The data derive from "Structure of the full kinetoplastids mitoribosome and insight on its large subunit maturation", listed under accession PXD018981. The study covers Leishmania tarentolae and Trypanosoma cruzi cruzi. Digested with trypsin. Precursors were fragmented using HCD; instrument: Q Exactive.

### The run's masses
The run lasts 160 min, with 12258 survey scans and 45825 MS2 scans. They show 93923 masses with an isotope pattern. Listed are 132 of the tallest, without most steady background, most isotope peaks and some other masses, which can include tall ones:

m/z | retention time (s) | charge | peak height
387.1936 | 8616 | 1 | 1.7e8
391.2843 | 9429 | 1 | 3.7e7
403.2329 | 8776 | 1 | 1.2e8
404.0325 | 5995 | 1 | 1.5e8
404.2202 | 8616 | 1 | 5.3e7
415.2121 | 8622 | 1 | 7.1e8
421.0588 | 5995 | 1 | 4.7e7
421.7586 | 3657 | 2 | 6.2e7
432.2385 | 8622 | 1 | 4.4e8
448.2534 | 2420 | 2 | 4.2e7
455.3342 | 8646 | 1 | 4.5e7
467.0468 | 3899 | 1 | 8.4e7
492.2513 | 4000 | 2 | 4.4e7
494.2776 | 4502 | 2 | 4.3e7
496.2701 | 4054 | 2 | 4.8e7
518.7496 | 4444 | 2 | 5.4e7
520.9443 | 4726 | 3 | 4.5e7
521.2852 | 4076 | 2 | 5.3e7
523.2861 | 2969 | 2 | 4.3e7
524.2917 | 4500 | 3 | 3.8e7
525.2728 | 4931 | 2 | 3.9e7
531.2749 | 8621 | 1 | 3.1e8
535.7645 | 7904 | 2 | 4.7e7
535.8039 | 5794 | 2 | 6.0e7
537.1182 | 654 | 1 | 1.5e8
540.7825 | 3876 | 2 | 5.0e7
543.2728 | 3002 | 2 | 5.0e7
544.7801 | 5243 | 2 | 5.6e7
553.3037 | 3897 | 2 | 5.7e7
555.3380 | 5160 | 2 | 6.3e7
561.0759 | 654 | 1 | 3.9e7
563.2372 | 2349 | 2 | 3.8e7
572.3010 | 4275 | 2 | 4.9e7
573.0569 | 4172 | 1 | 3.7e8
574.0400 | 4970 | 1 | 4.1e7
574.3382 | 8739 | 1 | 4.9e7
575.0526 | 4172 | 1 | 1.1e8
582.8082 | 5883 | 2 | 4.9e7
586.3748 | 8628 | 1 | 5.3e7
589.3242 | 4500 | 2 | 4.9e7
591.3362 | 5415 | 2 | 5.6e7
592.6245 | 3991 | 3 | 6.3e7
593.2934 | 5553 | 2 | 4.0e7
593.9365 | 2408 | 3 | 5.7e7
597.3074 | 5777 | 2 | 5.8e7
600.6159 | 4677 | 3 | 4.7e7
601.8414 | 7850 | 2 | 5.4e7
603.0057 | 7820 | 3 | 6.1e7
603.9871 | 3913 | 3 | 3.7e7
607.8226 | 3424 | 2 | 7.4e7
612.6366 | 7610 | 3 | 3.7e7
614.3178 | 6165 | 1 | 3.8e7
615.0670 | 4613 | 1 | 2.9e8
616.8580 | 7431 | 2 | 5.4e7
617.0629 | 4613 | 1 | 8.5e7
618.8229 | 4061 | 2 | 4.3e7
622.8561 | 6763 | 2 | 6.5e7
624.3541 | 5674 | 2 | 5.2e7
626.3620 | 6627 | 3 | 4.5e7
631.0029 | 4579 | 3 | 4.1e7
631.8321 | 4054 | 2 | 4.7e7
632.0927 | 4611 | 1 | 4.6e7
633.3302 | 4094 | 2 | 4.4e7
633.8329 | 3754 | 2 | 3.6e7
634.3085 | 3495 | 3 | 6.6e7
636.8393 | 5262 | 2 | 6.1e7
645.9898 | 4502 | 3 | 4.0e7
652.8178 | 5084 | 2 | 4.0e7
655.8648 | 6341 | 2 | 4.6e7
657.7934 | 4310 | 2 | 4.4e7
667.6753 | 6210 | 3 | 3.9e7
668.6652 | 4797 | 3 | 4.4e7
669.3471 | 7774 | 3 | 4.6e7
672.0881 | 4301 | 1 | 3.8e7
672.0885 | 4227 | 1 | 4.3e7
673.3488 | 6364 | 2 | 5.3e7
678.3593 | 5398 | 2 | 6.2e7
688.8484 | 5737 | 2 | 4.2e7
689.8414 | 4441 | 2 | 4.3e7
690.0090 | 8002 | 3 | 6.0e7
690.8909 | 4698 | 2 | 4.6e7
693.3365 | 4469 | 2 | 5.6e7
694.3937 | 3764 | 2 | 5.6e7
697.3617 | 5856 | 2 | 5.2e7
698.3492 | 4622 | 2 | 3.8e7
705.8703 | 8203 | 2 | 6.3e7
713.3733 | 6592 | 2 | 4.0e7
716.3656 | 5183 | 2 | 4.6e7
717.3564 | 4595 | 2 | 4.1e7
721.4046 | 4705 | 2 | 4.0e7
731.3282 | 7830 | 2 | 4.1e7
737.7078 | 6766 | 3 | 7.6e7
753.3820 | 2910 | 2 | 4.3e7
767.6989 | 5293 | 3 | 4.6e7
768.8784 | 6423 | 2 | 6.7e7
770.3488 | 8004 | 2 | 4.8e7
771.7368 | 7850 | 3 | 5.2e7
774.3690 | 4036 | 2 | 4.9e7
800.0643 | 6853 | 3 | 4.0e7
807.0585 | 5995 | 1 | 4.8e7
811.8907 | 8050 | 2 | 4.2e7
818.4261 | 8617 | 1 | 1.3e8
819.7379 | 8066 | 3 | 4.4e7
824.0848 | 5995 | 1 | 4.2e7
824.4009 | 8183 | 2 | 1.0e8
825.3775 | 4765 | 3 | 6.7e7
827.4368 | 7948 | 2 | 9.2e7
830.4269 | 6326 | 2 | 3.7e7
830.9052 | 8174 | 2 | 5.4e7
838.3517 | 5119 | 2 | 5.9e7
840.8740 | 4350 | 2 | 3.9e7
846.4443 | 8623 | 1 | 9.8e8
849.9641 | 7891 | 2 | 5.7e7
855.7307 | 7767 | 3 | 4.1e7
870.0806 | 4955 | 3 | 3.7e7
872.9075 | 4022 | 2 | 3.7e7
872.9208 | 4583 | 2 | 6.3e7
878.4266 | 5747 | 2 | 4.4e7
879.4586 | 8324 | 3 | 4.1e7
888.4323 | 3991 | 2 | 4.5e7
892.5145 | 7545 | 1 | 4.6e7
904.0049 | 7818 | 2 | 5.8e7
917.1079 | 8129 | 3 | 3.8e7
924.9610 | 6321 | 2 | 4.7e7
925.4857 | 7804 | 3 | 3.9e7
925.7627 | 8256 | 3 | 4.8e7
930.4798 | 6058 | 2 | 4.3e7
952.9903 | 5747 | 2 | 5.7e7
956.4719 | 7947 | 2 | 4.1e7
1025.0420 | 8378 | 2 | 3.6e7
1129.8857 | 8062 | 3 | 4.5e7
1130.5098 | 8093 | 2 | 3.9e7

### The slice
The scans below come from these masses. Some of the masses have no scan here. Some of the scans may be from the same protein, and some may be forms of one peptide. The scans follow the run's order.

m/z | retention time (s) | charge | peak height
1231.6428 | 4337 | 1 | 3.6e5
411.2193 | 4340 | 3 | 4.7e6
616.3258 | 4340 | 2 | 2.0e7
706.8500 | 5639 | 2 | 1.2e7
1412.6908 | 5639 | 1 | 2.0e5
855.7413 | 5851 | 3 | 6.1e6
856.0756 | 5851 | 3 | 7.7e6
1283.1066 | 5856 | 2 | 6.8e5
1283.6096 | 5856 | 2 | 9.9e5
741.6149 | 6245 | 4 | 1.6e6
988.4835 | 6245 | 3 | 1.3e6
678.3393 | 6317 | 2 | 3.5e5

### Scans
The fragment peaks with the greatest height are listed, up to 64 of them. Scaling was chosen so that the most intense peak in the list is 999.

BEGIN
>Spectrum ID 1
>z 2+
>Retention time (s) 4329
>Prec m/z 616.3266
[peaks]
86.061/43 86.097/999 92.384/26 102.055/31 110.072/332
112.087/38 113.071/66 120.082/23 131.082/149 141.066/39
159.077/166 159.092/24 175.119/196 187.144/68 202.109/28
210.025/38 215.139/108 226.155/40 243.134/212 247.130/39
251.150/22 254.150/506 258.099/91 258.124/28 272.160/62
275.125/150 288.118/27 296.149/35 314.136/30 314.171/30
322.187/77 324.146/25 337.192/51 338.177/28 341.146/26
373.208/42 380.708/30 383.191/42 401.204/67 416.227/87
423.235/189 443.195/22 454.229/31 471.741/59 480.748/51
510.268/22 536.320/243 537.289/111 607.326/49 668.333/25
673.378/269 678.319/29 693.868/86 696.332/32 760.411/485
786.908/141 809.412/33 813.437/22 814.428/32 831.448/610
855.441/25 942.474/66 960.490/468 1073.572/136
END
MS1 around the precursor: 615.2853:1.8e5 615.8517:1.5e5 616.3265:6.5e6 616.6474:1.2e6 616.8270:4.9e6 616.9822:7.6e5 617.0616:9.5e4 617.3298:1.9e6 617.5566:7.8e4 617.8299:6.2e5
Peak assignments: imm L/I = 86.10, imm E = 102.06, imm H = 110.07, imm R-NH3 = 112.09, imm F = 120.08, a2 = 131.08, b2-H2O = 141.07, b2 = 159.08, y1 = 175.12, int. TL-CO = 187.14, int. TL = 215.14, int. LE = 243.13, int. HL = 251.15, b3-H2O = 254.15, b3 = 272.16, int. EAS = 288.12, int. LEA = 314.17, y2 = 322.19, y5²⁺ = 337.19, a4 = 373.21, y6²⁺ = 380.71, b4-H2O = 383.19, b4 = 401.20, y7²⁺ = 416.23, y3 = 423.24, b5-H2O = 454.23, y8-H2O²⁺ = 471.74, y8²⁺ = 480.75, y4 = 536.32, y9²⁺ = 537.29, prec-H2O²⁺ = 607.33, a7 = 668.33, y5 = 673.38, b7-H2O = 678.32, b7 = 696.33, y6 = 760.41, b8 = 809.41, y7-H2O = 813.44, y7-NH3 = 814.43, y7 = 831.45, y8-H2O = 942.47, y8 = 960.49, y9 = 1073.57
Likeliest peptide: GTLEASHLTFR - high, 99%
Protein: Translation initiation factor IF-2, chloroplastic (LtaPh_2211900, A0A640KHR1)

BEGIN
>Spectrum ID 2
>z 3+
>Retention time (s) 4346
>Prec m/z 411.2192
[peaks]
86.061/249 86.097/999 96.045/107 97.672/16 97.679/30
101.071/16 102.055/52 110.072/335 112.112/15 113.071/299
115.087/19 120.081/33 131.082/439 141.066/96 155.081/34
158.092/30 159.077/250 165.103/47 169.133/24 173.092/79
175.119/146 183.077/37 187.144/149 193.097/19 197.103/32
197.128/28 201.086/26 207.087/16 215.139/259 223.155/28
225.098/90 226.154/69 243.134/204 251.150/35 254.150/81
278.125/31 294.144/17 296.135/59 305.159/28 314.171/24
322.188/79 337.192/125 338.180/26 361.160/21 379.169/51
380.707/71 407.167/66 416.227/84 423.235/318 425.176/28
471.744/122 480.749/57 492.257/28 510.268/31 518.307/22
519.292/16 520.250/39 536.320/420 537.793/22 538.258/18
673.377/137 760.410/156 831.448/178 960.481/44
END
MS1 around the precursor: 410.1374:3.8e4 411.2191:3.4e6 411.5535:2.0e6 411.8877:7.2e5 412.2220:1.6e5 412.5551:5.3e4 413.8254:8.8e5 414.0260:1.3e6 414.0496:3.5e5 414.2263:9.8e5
Same neutral mass as scan 1, at another charge and at about the same time. Recurring here: that scan's y5, y5²⁺, y6, y6²⁺, y7, y7²⁺, y8 and y8²⁺.
Peak assignments: imm L/I = 86.10, imm E = 102.06, imm H = 110.07, imm F = 120.08, a2 = 131.08, b2-H2O = 141.07, y1-NH3 = 158.09, b2 = 159.08, int. EA-CO = 173.09, y1 = 175.12, int. EA-H2O = 183.08, int. TL-CO = 187.14, int. SH-CO = 197.10, int. TL-H2O = 197.13, int. EA = 201.09, int. SH-H2O = 207.09, int. TL = 215.14, int. HL-CO = 223.16, int. SH = 225.10, int. LE = 243.13, int. HL = 251.15, b3-H2O = 254.15, int. ASH-H2O = 278.13, int. ASH = 296.14, y2-NH3 = 305.16, int. LEA = 314.17, y2 = 322.19, y5²⁺ = 337.19, int. SHL = 338.18, y6²⁺ = 380.71, y7²⁺ = 416.23, y3 = 423.24, int. EASH = 425.18, y8-H2O²⁺ = 471.74, y8²⁺ = 480.75, y4-H2O = 518.31, y4-NH3 = 519.29, y4 = 536.32, y5 = 673.38, y6 = 760.41, y7 = 831.45, y8 = 960.48
Likeliest peptide: GTLEASHLTFR - high, 99%
Protein: Translation initiation factor IF-2, chloroplastic (LtaPh_2211900, A0A640KHR1)

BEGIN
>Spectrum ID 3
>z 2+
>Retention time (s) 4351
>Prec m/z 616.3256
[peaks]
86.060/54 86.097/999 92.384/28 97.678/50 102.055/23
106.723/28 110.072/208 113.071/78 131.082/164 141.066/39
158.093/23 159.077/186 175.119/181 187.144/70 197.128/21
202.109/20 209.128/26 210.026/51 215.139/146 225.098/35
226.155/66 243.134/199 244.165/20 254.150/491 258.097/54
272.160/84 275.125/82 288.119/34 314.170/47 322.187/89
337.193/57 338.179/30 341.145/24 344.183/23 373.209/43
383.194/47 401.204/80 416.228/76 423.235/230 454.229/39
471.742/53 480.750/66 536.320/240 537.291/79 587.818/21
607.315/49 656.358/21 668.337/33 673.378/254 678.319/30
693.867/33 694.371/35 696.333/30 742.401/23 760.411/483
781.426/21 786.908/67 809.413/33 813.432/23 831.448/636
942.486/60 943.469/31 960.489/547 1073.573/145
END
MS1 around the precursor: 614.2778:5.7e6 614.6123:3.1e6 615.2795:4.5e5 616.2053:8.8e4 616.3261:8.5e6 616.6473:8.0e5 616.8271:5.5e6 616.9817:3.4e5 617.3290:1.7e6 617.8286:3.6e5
The same neutral mass as scan 2, in a different charge state and at about the same time. Shared peaks include scan 2's y4, y5, y5²⁺, y6, y7, y7²⁺, y8 and y8²⁺.
Peak assignments: imm L/I = 86.10, imm E = 102.06, imm H = 110.07, a2 = 131.08, b2-H2O = 141.07, y1-NH3 = 158.09, b2 = 159.08, y1 = 175.12, int. TL-CO = 187.14, int. TL-H2O = 197.13, int. TL = 215.14, int. SH = 225.10, int. LE = 243.13, a3 = 244.17, b3-H2O = 254.15, b3 = 272.16, int. EAS = 288.12, int. LEA = 314.17, y2 = 322.19, y5²⁺ = 337.19, int. SHL = 338.18, int. TLE = 344.18, a4 = 373.21, b4-H2O = 383.19, b4 = 401.20, y7²⁺ = 416.23, y3 = 423.24, b5-H2O = 454.23, y8-H2O²⁺ = 471.74, y8²⁺ = 480.75, y4 = 536.32, y9²⁺ = 537.29, y10²⁺ = 587.82, prec-H2O²⁺ = 607.32, y5-NH3 = 656.36, a7 = 668.34, y5 = 673.38, b7-H2O = 678.32, b7 = 696.33, y6-H2O = 742.40, y6 = 760.41, a8 = 781.43, b8 = 809.41, y7-H2O = 813.43, y7 = 831.45, y8-H2O = 942.49, y8-NH3 = 943.47, y8 = 960.49, y9 = 1073.57
Likeliest peptide: GTLEASHLTFR - high, 99%
Protein: Translation initiation factor IF-2, chloroplastic (LtaPh_2211900, A0A640KHR1)

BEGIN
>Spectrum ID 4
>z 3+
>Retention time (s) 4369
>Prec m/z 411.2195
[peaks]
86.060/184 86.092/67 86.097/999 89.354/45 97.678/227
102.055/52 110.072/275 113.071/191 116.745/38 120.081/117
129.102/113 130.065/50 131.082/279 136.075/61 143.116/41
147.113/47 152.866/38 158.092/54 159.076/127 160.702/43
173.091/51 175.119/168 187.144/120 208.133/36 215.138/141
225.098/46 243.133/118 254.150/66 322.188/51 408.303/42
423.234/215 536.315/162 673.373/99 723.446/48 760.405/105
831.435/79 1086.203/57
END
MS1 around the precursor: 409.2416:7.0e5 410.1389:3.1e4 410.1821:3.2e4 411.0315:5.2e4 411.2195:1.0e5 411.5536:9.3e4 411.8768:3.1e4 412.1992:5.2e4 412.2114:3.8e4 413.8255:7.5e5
The same neutral mass as scan 3, at another charge and at about the same time. Shared peaks include that scan's b2, y1, y2, y3, y4, y5, y6 and y7.
Peak assignments: imm L/I = 86.10, imm E = 102.06, imm H = 110.07, imm F = 120.08, a2 = 131.08, y1-NH3 = 158.09, b2 = 159.08, y1 = 175.12, int. TL-CO = 187.14, int. TL = 215.14, int. SH = 225.10, int. LE = 243.13, b3-H2O = 254.15, y2 = 322.19, y3 = 423.23, y4 = 536.32, y5 = 673.37, y6 = 760.41, y7 = 831.44
Likeliest peptide: GTLEASHLTFR - high, 99%
Protein: Translation initiation factor IF-2, chloroplastic (LtaPh_2211900, A0A640KHR1)

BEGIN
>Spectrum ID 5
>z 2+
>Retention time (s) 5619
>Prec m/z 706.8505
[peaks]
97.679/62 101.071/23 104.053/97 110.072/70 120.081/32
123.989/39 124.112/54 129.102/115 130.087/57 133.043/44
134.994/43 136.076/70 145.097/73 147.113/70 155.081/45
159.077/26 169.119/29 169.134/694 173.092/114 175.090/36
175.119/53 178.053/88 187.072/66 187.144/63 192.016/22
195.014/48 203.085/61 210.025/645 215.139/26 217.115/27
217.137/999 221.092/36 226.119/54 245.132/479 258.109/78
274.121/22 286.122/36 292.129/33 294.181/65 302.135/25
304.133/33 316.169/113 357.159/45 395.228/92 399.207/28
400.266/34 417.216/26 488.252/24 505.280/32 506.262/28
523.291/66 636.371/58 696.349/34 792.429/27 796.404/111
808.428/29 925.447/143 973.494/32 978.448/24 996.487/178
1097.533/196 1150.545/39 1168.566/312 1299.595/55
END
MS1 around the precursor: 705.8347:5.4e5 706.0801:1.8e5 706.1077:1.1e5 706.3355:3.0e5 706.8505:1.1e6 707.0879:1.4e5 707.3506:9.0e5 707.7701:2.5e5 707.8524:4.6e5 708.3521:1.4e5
Peak assignments: imm Q = 101.07, imm M = 104.05, imm F = 120.08, y1-H2O = 129.10, y1-NH3 = 130.09, imm C(cam) = 133.04, int. AT-CO = 145.10, y1 = 147.11, int. AT-H2O = 155.08, int. AT = 173.09, int. MA-CO = 175.09, int. MA = 203.09, a2 = 217.14, b2 = 245.13, int. C(+57.02)L = 274.12, int. MAT-H2O = 286.12, y2 = 294.18, int. TAE = 302.14, int. MAT = 304.13, b3 = 316.17, y3 = 395.23, b4-H2O = 399.21, b4 = 417.22, b5 = 488.25, y4-H2O = 505.28, y4-NH3 = 506.26, y4 = 523.29, y5 = 636.37, y6 = 796.40, y7 = 925.45, y8 = 996.49, y9 = 1097.53, y10-H2O = 1150.55, y10 = 1168.57, y11 = 1299.60
Likeliest peptide: IMATAEC(+57.02)LQTFK - high, 99%
Protein: Translation initiation factor IF-2, chloroplastic (LtaPh_2211900, A0A640KHR1)

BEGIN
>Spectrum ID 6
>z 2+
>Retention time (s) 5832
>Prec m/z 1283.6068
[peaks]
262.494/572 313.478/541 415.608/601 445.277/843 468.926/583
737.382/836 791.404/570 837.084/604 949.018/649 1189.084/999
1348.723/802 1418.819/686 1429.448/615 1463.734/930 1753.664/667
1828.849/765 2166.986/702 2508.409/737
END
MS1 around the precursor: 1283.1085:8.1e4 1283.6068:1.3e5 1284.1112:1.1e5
Peak assignments: y4 = 445.28, y6 = 737.38, y24²⁺ = 1189.08, y12 = 1348.72, y13 = 1463.73, b20 = 1828.85
Likeliest peptide: TSPSSGDAAAAADDGAREVVYEGQLK as its M+1 isotope - low, 60%
Protein: Translation initiation factor IF-2, chloroplastic (LtaPh_2211900, A0A640KHR1), if the peptide is right

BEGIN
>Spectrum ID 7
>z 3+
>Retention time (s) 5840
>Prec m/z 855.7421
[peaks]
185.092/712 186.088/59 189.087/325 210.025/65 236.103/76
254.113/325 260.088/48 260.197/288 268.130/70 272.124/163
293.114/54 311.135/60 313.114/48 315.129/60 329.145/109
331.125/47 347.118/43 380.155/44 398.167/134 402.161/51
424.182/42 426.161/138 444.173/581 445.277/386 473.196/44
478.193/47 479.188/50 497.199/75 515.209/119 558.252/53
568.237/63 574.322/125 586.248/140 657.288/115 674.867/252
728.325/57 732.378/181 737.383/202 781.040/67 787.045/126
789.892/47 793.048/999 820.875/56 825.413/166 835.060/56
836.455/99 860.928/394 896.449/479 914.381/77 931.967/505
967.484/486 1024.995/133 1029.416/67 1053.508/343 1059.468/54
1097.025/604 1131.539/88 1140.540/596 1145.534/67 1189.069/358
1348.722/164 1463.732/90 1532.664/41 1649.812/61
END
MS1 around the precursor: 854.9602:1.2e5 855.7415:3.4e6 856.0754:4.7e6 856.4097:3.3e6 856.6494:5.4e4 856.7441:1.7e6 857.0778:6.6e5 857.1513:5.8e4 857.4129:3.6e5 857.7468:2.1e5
Peak assignments: int. SP = 185.09, int. GQ = 186.09, b2 = 189.09, int. SPS-H2O = 254.11, int. SGD = 260.09, y2 = 260.20, b3-H2O = 268.13, int. SPS = 272.12, int. YE = 293.11, int. EGQ = 315.13, int. PSSG = 329.15, int. SGDA = 331.13, int. SSGD = 347.12, int. PSSGD = 444.17, y4 = 445.28, int. YEGQ = 478.19, int. PSSGDA = 515.21, y5 = 574.32, y12²⁺ = 674.87, y13²⁺ = 732.38, y6 = 737.38, y14²⁺ = 789.89, y24³⁺ = 793.05, y15²⁺ = 825.41, y7 = 836.46, y16²⁺ = 860.93, y17²⁺ = 896.45, y18²⁺ = 931.97, y19²⁺ = 967.48, y20²⁺ = 1025.00, y21²⁺ = 1053.51, y22²⁺ = 1097.03, y23-H2O²⁺ = 1131.54, y23²⁺ = 1140.54, y24²⁺ = 1189.07, y12 = 1348.72, y15 = 1649.81
Likeliest peptide: TSPSSGDAAAAADDGAREVVYEGQLK - high, 99%
Protein: Translation initiation factor IF-2, chloroplastic (LtaPh_2211900, A0A640KHR1)

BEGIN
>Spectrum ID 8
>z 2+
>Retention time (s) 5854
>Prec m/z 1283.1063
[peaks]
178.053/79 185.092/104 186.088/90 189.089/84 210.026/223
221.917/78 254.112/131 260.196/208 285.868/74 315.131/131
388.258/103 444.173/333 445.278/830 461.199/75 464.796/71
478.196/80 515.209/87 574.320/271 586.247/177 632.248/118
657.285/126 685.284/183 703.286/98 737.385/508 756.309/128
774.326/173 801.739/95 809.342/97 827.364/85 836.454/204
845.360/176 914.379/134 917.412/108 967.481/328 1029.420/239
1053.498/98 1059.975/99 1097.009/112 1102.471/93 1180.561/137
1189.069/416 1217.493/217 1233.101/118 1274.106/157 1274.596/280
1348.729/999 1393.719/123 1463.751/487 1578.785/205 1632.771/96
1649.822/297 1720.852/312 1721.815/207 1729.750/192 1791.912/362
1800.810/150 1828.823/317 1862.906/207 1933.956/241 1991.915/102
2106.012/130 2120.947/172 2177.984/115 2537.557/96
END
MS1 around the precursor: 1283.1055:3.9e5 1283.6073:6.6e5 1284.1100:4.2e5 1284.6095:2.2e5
The same neutral mass as scan 7, in a different charge state and at about the same time. Recurring here: scan 7's y6, y7, y12, y15, y19²⁺, y21²⁺, y22²⁺ and y24²⁺.
Peak assignments: int. SP = 185.09, int. GQ = 186.09, b2 = 189.09, y2 = 260.20, int. EGQ = 315.13, y3 = 388.26, int. PSSGD = 444.17, y4 = 445.28, int. YEGQ = 478.20, int. PSSGDA = 515.21, y5 = 574.32, b7 = 632.25, b8-H2O = 685.28, b8 = 703.29, y6 = 737.39, b9-H2O = 756.31, b9 = 774.33, b10-H2O = 827.36, y7 = 836.45, b10 = 845.36, y19²⁺ = 967.48, y21²⁺ = 1053.50, y22²⁺ = 1097.01, b13 = 1102.47, y24-NH3²⁺ = 1180.56, y24²⁺ = 1189.07, b14 = 1217.49, prec-H2O²⁺ = 1274.11, prec-NH3²⁺ = 1274.60, y12 = 1348.73, y13 = 1463.75, y14 = 1578.79, y15-NH3 = 1632.77, y15 = 1649.82, y16 = 1720.85, b19 = 1729.75, y17 = 1791.91, b20 = 1828.82, y18 = 1862.91, y19 = 1933.96, b21 = 1991.92, y21 = 2106.01, b22 = 2120.95, b23 = 2177.98
Likeliest peptide: TSPSSGDAAAAADDGAREVVYEGQLK - high, 99%
Protein: Translation initiation factor IF-2, chloroplastic (LtaPh_2211900, A0A640KHR1)

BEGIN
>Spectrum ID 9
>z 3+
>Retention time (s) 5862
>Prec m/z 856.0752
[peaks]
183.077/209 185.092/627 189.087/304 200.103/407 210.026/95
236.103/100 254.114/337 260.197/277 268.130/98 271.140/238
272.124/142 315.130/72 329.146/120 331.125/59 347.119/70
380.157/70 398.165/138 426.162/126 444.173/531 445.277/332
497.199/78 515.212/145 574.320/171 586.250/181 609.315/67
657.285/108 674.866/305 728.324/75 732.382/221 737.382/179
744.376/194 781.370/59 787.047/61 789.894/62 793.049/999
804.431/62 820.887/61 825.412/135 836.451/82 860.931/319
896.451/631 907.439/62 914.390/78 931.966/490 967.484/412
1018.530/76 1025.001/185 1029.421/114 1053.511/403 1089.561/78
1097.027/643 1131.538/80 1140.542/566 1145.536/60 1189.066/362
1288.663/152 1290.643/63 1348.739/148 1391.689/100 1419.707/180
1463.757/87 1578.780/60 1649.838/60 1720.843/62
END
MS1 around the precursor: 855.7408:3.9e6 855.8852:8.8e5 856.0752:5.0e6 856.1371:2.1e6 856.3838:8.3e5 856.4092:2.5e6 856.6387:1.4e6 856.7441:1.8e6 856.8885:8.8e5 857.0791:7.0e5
Peak assignments: int. SP = 185.09, b2 = 189.09, int. SPS-H2O = 254.11, y2 = 260.20, b3-H2O = 268.13, int. SPS = 272.12, int. EGQ = 315.13, int. PSSG = 329.15, int. SGDA = 331.13, int. SSGD = 347.12, int. PSSGD = 444.17, y4 = 445.28, int. PSSGDA = 515.21, y5 = 574.32, y12²⁺ = 674.87, y13²⁺ = 732.38, y6 = 737.38, y14²⁺ = 789.89, y24³⁺ = 793.05, y15²⁺ = 825.41, y7 = 836.45, y16²⁺ = 860.93, y17²⁺ = 896.45, y18²⁺ = 931.97, y19²⁺ = 967.48, y20²⁺ = 1025.00, y21²⁺ = 1053.51, y22²⁺ = 1097.03, y23-H2O²⁺ = 1131.54, y23²⁺ = 1140.54, y24²⁺ = 1189.07, y13 = 1463.76, y14 = 1578.78, y16 = 1720.84
Likeliest peptide: TSPSSGDAAAAADDGAREVVYEGQLK as its M+1 isotope - high, 99%
Protein: Translation initiation factor IF-2, chloroplastic (LtaPh_2211900, A0A640KHR1)

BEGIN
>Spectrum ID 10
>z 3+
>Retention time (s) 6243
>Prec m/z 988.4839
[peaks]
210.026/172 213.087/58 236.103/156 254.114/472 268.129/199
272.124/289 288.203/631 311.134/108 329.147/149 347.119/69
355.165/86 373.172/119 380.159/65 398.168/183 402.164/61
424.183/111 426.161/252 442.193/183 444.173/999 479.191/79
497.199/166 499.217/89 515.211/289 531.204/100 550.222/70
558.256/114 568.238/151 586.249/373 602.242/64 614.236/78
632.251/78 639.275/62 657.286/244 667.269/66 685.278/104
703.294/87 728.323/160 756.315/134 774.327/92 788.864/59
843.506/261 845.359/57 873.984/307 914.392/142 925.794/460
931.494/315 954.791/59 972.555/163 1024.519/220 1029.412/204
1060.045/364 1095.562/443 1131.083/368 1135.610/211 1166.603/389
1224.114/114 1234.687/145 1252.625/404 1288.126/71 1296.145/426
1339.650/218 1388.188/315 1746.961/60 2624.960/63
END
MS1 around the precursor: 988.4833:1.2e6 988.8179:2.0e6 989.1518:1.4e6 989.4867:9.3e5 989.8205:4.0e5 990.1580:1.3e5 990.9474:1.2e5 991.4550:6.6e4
Compared with scan 7, the neutral mass is about 398.23 Da heavier. Moved by the same mass: scan 7's y4 to 843.51 (y7 here), y5 to 972.56 (y8 here), y6 to 1135.61 (y9 here), y7 to 1234.69 (y10 here), y12 to 1746.96 (y15 here).
Peak assignments: int. SPS-H2O = 254.11, b3-H2O = 268.13, int. SPS = 272.12, y2 = 288.20, int. PSSG = 329.15, int. SSGD = 347.12, b4-H2O = 355.17, b4 = 373.17, b5-H2O = 442.19, int. PSSGD = 444.17, b6-H2O = 499.22, int. PSSGDA = 515.21, b7-H2O = 614.24, b7 = 632.25, b8-H2O = 685.28, b8 = 703.29, b9-H2O = 756.32, b9 = 774.33, y7 = 843.51, b10 = 845.36, y15²⁺ = 873.98, y27³⁺ = 925.79, y16²⁺ = 931.49, y8 = 972.56, y18²⁺ = 1024.52, y19²⁺ = 1060.05, y20²⁺ = 1095.56, y21²⁺ = 1131.08, y9 = 1135.61, y22²⁺ = 1166.60, y23²⁺ = 1224.11, y10 = 1234.69, y24²⁺ = 1252.63, y25²⁺ = 1296.15, y26²⁺ = 1339.65, y27²⁺ = 1388.19, y15 = 1746.96
Likeliest peptide: TSPSSGDAAAAADDGAREVVYEGQLKELR - high, 99%
Protein: Translation initiation factor IF-2, chloroplastic (LtaPh_2211900, A0A640KHR1)

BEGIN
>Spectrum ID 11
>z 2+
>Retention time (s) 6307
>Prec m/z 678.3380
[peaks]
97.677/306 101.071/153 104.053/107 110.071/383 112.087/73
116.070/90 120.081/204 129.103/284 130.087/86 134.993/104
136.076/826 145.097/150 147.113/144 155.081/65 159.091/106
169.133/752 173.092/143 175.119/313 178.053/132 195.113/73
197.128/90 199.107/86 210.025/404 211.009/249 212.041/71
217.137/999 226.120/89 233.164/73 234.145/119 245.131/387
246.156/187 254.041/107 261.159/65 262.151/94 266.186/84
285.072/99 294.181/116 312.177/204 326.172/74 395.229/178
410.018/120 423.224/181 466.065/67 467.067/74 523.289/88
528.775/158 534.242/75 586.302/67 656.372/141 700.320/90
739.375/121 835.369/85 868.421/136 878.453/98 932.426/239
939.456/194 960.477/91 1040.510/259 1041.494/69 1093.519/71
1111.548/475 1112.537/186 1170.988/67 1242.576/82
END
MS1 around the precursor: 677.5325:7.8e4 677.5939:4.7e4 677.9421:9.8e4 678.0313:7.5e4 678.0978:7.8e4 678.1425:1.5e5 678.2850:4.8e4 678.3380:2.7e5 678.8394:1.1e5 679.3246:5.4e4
Against scan 5, the neutral mass is about 57.03 Da lighter. The peaks in common include that scan's b2, y1, y2, y3 and y4. Shifted by that mass: that scan's y6 to 739.38, y7 to 868.42, y8 to 939.46, y9 to 1040.51, y10 to 1111.55.
Peak assignments: imm Q = 101.07, imm M = 104.05, imm F = 120.08, y1-H2O = 129.10, y1-NH3 = 130.09, y1 = 147.11, a2 = 217.14, b2 = 245.13, y2 = 294.18, y3 = 395.23, y4 = 523.29, y6 = 739.38, y7 = 868.42, y8 = 939.46, y9 = 1040.51, y10-H2O = 1093.52, y10 = 1111.55, y11 = 1242.58
Likeliest peptide: IMATAECLQTFK - high, 99%
Protein: Translation initiation factor IF-2, chloroplastic (LtaPh_2211900, A0A640KHR1)

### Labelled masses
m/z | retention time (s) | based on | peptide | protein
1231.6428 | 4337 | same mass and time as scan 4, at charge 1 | GTLEASHLTFR | Translation initiation factor IF-2, chloroplastic (A0A640KHR1)
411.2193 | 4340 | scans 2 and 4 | GTLEASHLTFR | Translation initiation factor IF-2, chloroplastic (A0A640KHR1)
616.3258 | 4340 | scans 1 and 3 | GTLEASHLTFR | Translation initiation factor IF-2, chloroplastic (A0A640KHR1)
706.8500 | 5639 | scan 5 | IMATAEC(+57.02)LQTFK | Translation initiation factor IF-2, chloroplastic (A0A640KHR1)
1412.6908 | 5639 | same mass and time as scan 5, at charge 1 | IMATAEC(+57.02)LQTFK | Translation initiation factor IF-2, chloroplastic (A0A640KHR1)
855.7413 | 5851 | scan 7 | TSPSSGDAAAAADDGAREVVYEGQLK | Translation initiation factor IF-2, chloroplastic (A0A640KHR1)
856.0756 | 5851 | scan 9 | TSPSSGDAAAAADDGAREVVYEGQLK as its M+1 isotope | Translation initiation factor IF-2, chloroplastic (A0A640KHR1)
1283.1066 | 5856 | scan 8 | TSPSSGDAAAAADDGAREVVYEGQLK | Translation initiation factor IF-2, chloroplastic (A0A640KHR1)
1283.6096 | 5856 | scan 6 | TSPSSGDAAAAADDGAREVVYEGQLK as its M+1 isotope (uncertain) | Translation initiation factor IF-2, chloroplastic (A0A640KHR1), if the peptide is right
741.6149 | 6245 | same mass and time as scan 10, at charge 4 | TSPSSGDAAAAADDGAREVVYEGQLKELR | Translation initiation factor IF-2, chloroplastic (A0A640KHR1)
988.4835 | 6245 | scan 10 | TSPSSGDAAAAADDGAREVVYEGQLKELR | Translation initiation factor IF-2, chloroplastic (A0A640KHR1)
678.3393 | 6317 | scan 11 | IMATAECLQTFK | Translation initiation factor IF-2, chloroplastic (A0A640KHR1)

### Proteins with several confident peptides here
- Scans 1, 2, 3, 4, 5, 7, 8, 9, 10 and 11: 4 peptides of Translation initiation factor IF-2, chloroplastic (LtaPh_2211900, A0A640KHR1). These scans cover residues 663-674, 692-702 and 723-751 of its 844 residues. Scan 6 may belong here too.